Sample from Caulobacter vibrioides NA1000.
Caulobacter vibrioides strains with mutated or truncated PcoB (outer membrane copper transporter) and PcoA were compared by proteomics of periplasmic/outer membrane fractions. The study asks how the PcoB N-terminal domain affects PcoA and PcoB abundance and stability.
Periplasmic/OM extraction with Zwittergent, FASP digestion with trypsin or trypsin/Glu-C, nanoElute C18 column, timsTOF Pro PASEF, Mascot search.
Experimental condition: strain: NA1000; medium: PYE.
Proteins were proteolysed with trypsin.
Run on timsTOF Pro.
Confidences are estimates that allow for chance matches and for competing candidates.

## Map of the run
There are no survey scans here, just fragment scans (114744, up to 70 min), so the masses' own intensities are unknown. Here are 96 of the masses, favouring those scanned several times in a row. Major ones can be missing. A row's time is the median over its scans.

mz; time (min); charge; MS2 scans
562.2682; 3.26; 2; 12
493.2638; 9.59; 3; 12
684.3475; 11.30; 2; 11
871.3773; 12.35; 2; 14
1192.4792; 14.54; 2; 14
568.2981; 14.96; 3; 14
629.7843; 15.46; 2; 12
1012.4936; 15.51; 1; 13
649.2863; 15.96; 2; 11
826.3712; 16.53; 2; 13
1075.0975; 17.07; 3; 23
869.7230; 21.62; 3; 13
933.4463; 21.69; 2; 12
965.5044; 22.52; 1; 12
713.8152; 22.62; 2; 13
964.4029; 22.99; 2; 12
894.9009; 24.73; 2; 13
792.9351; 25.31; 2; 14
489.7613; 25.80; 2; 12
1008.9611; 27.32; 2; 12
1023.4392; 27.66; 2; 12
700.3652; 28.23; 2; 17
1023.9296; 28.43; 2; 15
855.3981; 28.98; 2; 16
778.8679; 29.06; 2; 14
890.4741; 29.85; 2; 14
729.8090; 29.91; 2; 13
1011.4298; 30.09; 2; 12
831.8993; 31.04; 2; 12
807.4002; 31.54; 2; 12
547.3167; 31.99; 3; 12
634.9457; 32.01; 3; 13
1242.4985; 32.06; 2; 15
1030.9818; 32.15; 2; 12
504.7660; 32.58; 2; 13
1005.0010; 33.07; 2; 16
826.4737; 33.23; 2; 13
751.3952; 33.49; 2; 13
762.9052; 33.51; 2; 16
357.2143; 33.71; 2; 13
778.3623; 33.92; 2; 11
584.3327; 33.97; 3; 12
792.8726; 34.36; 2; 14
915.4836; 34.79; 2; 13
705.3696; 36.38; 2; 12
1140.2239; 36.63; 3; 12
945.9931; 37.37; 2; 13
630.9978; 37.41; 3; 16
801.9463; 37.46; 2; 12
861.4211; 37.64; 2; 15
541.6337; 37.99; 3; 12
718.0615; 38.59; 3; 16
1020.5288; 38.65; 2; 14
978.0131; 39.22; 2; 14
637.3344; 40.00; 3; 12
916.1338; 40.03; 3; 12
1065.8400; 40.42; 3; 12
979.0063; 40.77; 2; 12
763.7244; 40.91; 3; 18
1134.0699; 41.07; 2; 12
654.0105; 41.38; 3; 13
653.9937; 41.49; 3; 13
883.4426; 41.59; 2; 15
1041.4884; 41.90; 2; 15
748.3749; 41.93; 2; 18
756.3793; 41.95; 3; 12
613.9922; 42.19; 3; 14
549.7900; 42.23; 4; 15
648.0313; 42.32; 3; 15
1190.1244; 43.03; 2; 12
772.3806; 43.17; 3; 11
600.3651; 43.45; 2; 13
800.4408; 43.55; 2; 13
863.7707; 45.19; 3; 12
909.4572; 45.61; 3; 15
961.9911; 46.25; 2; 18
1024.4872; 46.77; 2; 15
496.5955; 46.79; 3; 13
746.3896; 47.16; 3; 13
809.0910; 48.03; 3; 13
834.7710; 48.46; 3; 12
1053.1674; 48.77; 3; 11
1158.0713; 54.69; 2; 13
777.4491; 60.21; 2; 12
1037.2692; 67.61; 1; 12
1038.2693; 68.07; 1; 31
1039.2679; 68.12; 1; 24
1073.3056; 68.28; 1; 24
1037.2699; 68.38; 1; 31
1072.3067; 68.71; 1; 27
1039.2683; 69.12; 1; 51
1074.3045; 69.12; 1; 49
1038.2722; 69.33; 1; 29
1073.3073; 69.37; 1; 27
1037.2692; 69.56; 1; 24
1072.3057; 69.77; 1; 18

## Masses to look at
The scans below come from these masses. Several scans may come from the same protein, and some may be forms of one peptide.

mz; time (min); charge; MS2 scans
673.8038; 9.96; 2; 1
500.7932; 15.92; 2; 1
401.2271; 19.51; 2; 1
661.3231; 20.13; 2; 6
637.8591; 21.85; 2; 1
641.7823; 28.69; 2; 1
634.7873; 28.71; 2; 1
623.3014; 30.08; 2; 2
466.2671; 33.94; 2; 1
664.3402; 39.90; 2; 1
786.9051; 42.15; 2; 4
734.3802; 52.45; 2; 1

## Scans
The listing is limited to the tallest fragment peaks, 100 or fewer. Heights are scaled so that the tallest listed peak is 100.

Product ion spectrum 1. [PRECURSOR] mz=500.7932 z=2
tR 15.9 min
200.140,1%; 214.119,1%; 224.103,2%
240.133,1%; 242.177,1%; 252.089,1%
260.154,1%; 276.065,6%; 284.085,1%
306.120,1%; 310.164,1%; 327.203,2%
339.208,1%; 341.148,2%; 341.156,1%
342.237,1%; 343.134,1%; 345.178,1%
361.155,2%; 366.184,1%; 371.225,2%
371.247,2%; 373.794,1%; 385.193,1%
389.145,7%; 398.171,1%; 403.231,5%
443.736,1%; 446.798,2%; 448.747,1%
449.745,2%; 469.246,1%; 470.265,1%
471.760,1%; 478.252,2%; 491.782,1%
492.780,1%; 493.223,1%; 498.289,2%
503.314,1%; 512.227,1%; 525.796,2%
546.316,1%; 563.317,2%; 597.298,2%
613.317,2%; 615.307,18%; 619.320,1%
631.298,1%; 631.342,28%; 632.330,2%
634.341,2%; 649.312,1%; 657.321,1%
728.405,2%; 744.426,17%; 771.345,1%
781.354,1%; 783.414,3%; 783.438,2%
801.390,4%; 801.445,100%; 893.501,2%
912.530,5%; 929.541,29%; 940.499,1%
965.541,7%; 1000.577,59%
Ion assignments: 403.231 [y3], 631.342 [y5], 744.426 [y6], 801.445 [y7], 929.541 [y8], 200.140 [b2], 783.438 [y7-H2O], 240.133 [b3-NH3], 1000.577 [prec]
Possible peptides:
* AKGIEVVER 0.98
Source protein: Branched-chain-amino-acid aminotransferase (ilvE, A0A0H3CB77)

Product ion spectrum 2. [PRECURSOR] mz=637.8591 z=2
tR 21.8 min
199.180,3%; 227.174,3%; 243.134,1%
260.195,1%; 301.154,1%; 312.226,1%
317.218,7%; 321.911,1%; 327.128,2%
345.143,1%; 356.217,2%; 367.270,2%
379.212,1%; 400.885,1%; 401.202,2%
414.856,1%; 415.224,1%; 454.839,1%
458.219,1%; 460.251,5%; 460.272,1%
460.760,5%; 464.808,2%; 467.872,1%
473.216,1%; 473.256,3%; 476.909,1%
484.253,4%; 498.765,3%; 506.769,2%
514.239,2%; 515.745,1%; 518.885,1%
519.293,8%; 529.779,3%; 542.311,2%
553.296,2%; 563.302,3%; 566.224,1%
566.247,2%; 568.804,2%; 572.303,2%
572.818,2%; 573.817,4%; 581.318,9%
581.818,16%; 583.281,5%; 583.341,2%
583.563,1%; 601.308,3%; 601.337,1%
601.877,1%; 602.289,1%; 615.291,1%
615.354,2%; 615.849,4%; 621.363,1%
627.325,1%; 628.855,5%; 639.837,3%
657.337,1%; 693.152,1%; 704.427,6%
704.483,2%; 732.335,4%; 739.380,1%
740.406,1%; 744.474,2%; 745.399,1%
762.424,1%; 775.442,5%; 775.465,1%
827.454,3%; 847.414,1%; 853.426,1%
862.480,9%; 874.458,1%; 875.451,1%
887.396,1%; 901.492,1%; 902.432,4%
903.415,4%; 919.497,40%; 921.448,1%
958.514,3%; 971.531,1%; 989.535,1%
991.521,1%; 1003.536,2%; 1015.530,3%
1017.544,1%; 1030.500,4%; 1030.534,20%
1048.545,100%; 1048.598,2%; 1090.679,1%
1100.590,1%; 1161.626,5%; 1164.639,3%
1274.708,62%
Ion assignments: 260.195 [y2], 317.218 [y3], 519.293 [y5], 775.442 [y7], 862.480 [y8], 919.497 [y9], 460.251 [y9++], 1048.545 [y10], 1161.626 [y11], 581.318 [y11++], 227.174 [b2], 356.217 [b3], 827.454 [b8], 958.514 [b9], 1015.530 [b10], 901.492 [y9-H2O], 1030.534 [y10-H2O], 572.303 [y11-H2O++], 553.296 [b6-H2O], 199.180 [a2], 628.855 [prec-H2O++], 1274.708 [prec], 243.134 [internal-IE]
Possible peptides:
* IIEGSAK(cam)AMGLK 0.75
Source protein: Large ribosomal subunit protein uL11 (rplK, B8H0P4), if the peptide is right

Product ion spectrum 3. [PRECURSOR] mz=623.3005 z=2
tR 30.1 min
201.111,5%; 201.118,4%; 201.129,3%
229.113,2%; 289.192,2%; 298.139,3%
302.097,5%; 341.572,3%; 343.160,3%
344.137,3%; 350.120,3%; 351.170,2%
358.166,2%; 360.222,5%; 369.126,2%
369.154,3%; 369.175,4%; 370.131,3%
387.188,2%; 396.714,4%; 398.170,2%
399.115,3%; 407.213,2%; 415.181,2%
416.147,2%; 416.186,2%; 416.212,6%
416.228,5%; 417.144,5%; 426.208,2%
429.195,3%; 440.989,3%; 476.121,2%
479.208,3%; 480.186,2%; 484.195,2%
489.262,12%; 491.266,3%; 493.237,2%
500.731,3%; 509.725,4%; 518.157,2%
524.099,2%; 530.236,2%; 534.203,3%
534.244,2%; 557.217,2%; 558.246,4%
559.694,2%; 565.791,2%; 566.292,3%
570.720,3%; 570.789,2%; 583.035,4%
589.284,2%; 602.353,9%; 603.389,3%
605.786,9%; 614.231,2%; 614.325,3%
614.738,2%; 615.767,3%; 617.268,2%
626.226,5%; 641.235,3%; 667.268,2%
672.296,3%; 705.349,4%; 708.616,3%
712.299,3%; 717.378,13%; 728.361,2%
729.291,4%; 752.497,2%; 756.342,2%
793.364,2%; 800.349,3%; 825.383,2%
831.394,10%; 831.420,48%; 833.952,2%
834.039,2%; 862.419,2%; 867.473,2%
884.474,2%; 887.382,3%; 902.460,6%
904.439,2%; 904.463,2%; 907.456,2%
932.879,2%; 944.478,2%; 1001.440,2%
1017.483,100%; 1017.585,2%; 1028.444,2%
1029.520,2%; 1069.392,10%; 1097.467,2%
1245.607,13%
Ion assignments: 289.192 [y3], 360.222 [y4], 489.262 [y5], 602.353 [y6], 717.378 [y7], 831.420 [y8], 416.212 [y8++], 902.460 [y9], 1017.483 [y10], 565.791 [y11++], 415.181 [b4], 1028.444 [b10], 407.213 [y8-H2O++], 500.731 [y10-NH3++], 387.188 [a4], 343.160 [internal-NDL], 429.195 [internal-DLEA], 566.292 [y11++ isotope]
Possible peptides:
* DLN(deam)ANDLEAAAK 0.50
* DLN(deam)ANDIEAAAK 0.50
The I/L forms fit the peaks equally well.
Source protein: Large ribosomal subunit protein uL11 (rplK, B8H0P4)

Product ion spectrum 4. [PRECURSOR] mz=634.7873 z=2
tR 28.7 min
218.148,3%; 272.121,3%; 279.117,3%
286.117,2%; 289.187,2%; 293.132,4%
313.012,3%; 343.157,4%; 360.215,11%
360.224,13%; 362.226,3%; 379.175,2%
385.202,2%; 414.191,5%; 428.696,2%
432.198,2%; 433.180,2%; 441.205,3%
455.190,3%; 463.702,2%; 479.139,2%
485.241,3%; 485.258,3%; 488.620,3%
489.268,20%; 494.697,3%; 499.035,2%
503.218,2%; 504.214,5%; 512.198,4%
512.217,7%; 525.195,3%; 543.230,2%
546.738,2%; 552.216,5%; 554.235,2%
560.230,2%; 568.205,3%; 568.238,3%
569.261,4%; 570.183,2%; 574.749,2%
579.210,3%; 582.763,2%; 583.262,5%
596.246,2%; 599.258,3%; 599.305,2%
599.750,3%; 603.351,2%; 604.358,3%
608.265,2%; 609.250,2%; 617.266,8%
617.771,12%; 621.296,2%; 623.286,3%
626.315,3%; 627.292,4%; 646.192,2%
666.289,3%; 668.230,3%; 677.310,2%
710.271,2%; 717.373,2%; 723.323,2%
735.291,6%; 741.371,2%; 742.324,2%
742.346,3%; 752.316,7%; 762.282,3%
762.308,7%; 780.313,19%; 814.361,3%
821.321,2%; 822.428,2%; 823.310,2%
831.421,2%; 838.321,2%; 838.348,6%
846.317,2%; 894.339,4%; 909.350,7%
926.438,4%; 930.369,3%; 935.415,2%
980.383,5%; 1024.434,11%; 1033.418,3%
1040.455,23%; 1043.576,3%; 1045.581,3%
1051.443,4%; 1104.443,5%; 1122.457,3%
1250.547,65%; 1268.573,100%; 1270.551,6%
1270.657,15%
Ion assignments: 218.148 [y2], 289.187 [y3], 360.224 [y4], 489.268 [y5], 463.702 [y9++], 1040.455 [y10], 343.157 [b3], 414.191 [b4], 780.313 [b7], 909.350 [b8], 980.383 [b9], 1051.443 [b10], 1122.457 [b11], 723.323 [y7-H2O], 838.348 [y8-NH3], 455.190 [y9-NH3++], 512.217 [y10-NH3++], 762.308 [b7-H2O], 1033.418 [b10-H2O], 1104.443 [b11-H2O], 752.316 [a7], 1268.573 [prec], 272.121 [internal-EAA]
Possible peptides:
* DLNANDLEAAAK + an aluminium ion in place of three protons (+23.958 Da) (site open) 0.45
* DLNANDIEAAAK with an aluminium ion in place of three protons (+23.958 Da); the site is not settled 0.45
The I/L forms fit the peaks equally well.
Source protein: Large ribosomal subunit protein uL11 (rplK, B8H0P4)

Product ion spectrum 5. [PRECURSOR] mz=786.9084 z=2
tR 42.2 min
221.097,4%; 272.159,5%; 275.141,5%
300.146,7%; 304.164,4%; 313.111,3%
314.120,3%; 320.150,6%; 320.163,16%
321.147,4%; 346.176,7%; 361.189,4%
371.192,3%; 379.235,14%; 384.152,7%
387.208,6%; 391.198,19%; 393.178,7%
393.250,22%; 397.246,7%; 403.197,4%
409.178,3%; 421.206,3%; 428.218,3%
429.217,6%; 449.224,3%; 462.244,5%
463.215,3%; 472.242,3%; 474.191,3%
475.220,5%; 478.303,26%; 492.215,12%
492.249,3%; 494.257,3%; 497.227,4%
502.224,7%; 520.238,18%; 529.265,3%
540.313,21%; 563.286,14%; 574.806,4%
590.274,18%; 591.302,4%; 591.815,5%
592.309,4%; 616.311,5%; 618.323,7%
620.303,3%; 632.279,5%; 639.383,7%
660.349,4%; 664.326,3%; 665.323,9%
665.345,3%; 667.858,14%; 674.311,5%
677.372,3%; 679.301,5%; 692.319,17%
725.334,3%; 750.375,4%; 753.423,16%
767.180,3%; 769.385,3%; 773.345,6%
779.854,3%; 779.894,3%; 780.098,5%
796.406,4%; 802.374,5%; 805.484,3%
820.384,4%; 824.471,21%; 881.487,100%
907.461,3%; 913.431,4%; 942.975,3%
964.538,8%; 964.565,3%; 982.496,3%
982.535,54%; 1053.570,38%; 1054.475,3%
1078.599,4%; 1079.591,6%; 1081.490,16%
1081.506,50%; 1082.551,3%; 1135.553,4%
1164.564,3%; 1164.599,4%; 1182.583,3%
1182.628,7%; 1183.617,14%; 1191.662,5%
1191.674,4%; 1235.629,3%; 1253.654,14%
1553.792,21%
Ion assignments: 393.250 [y3], 540.313 [y4], 639.383 [y5], 753.423 [y6], 824.471 [y7], 881.487 [y8], 982.535 [y9], 1053.570 [y10], 1182.628 [y11], 591.815 [y11++], 1253.654 [y12], 320.163 [b3], 391.198 [b4], 520.238 [b5], 692.319 [b7], 820.384 [b9], 964.538 [y9-H2O], 1164.599 [y11-H2O], 1235.629 [y12-H2O], 618.323 [y12-H2O++], 667.858 [y13-H2O++], 502.224 [b5-H2O], 674.311 [b7-H2O], 802.374 [b9-H2O], 492.249 [a5], 664.326 [a7], 361.189 [internal-NVF], 371.192 [internal-VAEA], 463.215 [internal-YVAE]
Possible peptides:
* GYVAEATGANVFFVK 0.99
Source protein: Branched-chain-amino-acid aminotransferase (ilvE, A0A0H3CB77)

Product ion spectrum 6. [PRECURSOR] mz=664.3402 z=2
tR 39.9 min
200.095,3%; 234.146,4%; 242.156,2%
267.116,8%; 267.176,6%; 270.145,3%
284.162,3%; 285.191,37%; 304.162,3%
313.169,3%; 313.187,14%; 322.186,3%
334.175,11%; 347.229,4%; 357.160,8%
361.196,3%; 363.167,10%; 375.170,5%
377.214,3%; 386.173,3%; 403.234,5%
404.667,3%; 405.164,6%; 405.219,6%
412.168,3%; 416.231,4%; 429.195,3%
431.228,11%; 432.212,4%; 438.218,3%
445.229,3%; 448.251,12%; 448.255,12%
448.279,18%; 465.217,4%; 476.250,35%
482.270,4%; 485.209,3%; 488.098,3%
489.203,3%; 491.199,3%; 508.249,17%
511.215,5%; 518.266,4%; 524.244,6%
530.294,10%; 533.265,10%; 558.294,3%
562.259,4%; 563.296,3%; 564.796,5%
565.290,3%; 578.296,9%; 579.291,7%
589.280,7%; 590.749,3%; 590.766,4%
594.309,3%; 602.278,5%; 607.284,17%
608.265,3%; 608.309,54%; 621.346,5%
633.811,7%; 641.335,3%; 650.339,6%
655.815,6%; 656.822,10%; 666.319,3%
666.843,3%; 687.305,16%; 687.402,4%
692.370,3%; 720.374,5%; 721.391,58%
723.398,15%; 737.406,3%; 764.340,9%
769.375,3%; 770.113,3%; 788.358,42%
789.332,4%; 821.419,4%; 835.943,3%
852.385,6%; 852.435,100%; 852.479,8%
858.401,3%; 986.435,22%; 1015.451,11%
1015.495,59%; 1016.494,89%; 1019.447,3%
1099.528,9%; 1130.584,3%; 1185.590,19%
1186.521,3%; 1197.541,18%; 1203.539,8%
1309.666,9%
Ion assignments: 234.146 [y2], 347.229 [y3], 448.279 [y4], 608.309 [y5], 721.391 [y6], 361.196 [y6++], 852.435 [y7], 1015.495 [y8], 508.249 [y8++], 564.796 [y9++], 1185.590 [y10], 313.187 [b4], 476.250 [b5], 607.284 [b6], 720.374 [b7], 589.280 [b6-H2O], 285.191 [a4], 448.255 [a5], 579.291 [a6], 655.815 [prec-NH3++], 334.175 [internal-GLY], 357.160 [internal-IC(cam)T-H2O], 375.170 [internal-IC(cam)T], 405.164 [internal-MIC(cam)], 465.217 [internal-GLYM]
Possible peptides:
* AAGLYMIC(cam)TISK 0.99
Source protein: Branched-chain-amino-acid aminotransferase (ilvE, A0A0H3CB77)

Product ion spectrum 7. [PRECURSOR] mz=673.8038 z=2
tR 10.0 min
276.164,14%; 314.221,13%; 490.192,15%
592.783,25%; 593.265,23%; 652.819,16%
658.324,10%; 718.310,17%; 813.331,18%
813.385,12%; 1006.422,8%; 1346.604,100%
Ion assignments: 276.164 [y2], 813.385 [y7], 718.310 [b7], 1346.604 [prec]
Possible peptides:
* YPSDAPSHSETR 0.90
Source protein: Peptidase, C13 family (CCNA_02189, A0A0H3C9S0)

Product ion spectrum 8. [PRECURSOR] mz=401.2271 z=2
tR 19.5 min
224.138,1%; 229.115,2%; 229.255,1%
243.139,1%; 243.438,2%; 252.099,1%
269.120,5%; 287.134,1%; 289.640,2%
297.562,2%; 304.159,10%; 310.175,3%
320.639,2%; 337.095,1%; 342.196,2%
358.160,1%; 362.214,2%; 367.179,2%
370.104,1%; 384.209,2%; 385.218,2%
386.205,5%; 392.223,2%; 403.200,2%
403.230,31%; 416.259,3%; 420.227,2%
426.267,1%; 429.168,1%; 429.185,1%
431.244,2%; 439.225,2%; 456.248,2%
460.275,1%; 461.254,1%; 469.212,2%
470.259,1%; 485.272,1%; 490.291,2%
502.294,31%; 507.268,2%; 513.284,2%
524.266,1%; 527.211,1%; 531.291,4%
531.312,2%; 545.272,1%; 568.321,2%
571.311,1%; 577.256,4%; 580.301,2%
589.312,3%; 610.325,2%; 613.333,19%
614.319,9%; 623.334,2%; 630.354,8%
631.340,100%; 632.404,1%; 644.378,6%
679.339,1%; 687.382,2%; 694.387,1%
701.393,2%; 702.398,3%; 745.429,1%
Ion assignments: 304.159 [y2], 403.230 [y3], 502.294 [y4], 631.340 [y5], 287.134 [y2-NH3], 385.218 [y3-H2O], 386.205 [y3-NH3], 485.272 [y4-NH3], 243.139 [y4-NH3++], 613.333 [y5-H2O], 614.319 [y5-NH3], 392.223 [prec-H2O++]
Possible peptides:
* GIEVVER 0.95
Source protein: Branched-chain-amino-acid aminotransferase (ilvE, A0A0H3CB77)

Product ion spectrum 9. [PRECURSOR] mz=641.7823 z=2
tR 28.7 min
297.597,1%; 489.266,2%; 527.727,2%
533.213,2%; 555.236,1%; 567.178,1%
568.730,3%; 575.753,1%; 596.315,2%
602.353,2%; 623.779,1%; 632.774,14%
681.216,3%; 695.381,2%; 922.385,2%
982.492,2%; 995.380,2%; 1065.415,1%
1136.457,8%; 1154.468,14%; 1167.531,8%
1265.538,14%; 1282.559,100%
Ion assignments: 489.266 [y5], 602.353 [y6], 527.727 [y10++], 1167.531 [y11], 681.216 [b6], 1065.415 [b10], 1136.457 [b11], 922.385 [y9-H2O], 575.753 [y11-NH3++], 632.774 [prec-H2O++], 1282.559 [prec]
Possible peptides:
* DLNANDLEAAAK + a calcium ion in place of two protons (+37.947 Da) (site open) 0.45
* DLNANDIEAAAK with a calcium ion in place of two protons (+37.947 Da) (unlocalised) 0.45
The I/L forms fit the peaks equally well.
Source protein: Large ribosomal subunit protein uL11 (rplK, B8H0P4)

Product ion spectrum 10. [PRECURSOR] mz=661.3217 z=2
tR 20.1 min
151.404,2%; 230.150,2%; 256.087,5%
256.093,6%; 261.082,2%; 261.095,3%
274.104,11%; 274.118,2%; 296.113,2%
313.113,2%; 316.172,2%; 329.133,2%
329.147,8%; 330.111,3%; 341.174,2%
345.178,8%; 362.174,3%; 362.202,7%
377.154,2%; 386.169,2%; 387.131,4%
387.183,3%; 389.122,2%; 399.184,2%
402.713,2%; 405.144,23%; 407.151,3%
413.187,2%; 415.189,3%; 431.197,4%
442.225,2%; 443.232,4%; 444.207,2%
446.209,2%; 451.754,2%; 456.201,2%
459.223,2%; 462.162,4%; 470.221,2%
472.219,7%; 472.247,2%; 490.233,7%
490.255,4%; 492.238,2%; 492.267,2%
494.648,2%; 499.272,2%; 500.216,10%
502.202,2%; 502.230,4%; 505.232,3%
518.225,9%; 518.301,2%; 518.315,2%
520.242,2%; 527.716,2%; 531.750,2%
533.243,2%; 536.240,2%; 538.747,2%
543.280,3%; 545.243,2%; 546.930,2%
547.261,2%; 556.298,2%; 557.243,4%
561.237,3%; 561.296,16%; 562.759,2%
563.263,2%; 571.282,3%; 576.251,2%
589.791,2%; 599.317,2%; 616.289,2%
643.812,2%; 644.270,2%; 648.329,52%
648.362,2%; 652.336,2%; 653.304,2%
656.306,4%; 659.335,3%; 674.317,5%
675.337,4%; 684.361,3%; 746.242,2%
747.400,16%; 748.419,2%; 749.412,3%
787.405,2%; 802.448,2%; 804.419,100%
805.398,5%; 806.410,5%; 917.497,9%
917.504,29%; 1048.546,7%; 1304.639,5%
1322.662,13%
Ion assignments: 362.202 [y3], 490.255 [y4], 561.296 [y5], 648.329 [y6], 747.400 [y7], 804.419 [y8], 402.713 [y8++], 917.504 [y9], 1048.546 [y10], 274.104 [b3], 405.144 [b4], 518.225 [b5], 674.317 [b7], 345.178 [y3-NH3], 472.247 [y4-H2O], 543.280 [y5-H2O], 256.093 [b3-H2O], 387.131 [b4-H2O], 500.216 [b5-H2O], 557.243 [b6-H2O], 656.306 [b7-H2O], 490.233 [a5], 431.197 [internal-EMIG]
Possible peptides:
* GSEMIGVSAQQSK 0.99
Source protein: Branched-chain-amino-acid aminotransferase (ilvE, A0A0H3CB77)

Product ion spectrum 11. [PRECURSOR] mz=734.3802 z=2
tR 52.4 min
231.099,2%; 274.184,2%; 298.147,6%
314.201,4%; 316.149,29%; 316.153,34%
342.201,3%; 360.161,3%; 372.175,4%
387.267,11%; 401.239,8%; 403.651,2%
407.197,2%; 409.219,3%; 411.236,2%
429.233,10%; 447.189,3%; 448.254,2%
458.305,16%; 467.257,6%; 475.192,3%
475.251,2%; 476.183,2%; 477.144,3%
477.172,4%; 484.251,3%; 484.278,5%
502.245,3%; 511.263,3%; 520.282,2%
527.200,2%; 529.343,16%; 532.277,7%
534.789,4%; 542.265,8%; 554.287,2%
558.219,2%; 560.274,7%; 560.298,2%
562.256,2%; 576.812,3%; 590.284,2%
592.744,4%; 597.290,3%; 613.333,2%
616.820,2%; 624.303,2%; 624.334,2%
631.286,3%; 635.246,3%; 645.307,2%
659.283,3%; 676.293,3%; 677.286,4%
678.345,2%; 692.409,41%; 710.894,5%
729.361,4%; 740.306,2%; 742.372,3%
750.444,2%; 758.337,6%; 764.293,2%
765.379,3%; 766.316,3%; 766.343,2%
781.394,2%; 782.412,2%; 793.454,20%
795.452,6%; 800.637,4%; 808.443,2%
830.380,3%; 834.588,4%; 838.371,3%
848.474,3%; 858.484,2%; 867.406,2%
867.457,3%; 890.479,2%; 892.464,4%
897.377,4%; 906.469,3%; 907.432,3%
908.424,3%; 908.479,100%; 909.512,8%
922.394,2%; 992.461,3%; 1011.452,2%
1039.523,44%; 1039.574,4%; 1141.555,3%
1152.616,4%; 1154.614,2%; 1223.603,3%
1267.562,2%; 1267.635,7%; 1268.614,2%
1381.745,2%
Ion assignments: 274.184 [y2], 387.267 [y3], 458.305 [y4], 529.343 [y5], 692.409 [y6], 793.454 [y7], 908.479 [y8], 1039.523 [y9], 1152.616 [y10], 576.812 [y10++], 1267.635 [y11], 316.149 [b3], 429.233 [b4], 560.274 [b5], 890.479 [y8-H2O], 511.263 [y9-H2O++], 542.265 [b5-H2O], 758.337 [b7-H2O], 401.239 [a4], 532.277 [a5], 342.201 [internal-LDL]
Possible peptides:
* SLDLMDTYAALVR 0.99
Source protein: Branched-chain-amino-acid aminotransferase (ilvE, A0A0H3CB77)

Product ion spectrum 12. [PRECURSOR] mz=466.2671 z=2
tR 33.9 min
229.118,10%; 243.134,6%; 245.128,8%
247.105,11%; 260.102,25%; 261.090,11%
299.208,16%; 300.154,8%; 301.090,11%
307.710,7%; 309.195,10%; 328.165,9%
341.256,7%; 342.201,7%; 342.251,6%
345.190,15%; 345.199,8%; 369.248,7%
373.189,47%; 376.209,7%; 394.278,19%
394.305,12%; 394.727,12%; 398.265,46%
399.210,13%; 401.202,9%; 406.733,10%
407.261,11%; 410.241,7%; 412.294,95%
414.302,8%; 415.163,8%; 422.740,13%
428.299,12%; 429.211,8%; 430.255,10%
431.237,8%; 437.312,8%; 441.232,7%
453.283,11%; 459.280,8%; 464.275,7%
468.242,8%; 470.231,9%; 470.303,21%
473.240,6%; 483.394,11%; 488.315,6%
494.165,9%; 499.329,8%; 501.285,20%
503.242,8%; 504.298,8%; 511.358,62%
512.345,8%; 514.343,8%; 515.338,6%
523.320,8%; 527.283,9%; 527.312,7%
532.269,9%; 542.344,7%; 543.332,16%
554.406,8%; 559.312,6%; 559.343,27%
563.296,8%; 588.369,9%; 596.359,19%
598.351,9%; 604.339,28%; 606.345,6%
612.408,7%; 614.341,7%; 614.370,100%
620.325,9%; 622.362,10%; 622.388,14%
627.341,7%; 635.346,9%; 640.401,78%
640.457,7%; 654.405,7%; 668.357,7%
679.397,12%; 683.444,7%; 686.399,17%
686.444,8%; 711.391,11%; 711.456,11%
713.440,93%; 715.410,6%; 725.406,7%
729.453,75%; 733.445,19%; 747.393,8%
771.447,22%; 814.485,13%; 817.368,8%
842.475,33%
Ion assignments: 559.343 [y5], 729.453 [y7], 260.102 [b3], 373.189 [b4], 501.285 [b5], 614.370 [b6], 713.440 [b7], 842.475 [b8], 300.154 [y3-H2O], 596.359 [b6-H2O], 814.485 [a8], 299.208 [internal-GLK], 341.256 [internal-KIV], 342.201 [internal-IVE], 412.294 [internal-GLKI]
Possible peptides:
* AMGLKIVEA 0.99
Source protein: Large ribosomal subunit protein uL11 (rplK, B8H0P4)

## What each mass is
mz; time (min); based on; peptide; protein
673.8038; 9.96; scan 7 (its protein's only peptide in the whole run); YPSDAPSHSETR; Peptidase, C13 family (A0A0H3C9S0) (rests on one peptide)
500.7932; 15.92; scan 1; AKGIEVVER; ilvE
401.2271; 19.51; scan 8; GIEVVER; ilvE
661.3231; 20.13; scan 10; GSEMIGVSAQQSK; ilvE
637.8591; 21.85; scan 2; IIEGSAK(cam)AMGLK (uncertain); rplK, if the peptide is right
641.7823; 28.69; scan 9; DLNANDLEAAAK with a calcium ion in place of two protons (+37.947 Da) (unlocalised) (I or L uncertain); rplK
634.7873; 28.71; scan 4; DLNANDLEAAAK and an aluminium ion in place of three protons (+23.958 Da), position not fixed by the fragments (I or L uncertain); rplK
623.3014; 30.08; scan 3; DLN(deam)ANDLEAAAK (I or L uncertain); rplK
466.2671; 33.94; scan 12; AMGLKIVEA; rplK
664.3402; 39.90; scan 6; AAGLYMIC(cam)TISK; ilvE
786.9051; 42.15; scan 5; GYVAEATGANVFFVK; ilvE
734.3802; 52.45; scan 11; SLDLMDTYAALVR; ilvE

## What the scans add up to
- Scans 1, 5, 6, 8, 10 and 11: 6 peptides of Branched-chain-amino-acid aminotransferase (ilvE, A0A0H3CB77). These scans cover residues 104-116, 160-171, 189-203, 230-238 and 277-289 of its 296 residues.
- Scans 3, 4, 9 and 12: 2 peptides of Large ribosomal subunit protein uL11 (rplK, B8H0P4). These scans cover residues 116-127 and 135-143 of its 143 residues. Scan 2 may belong here too.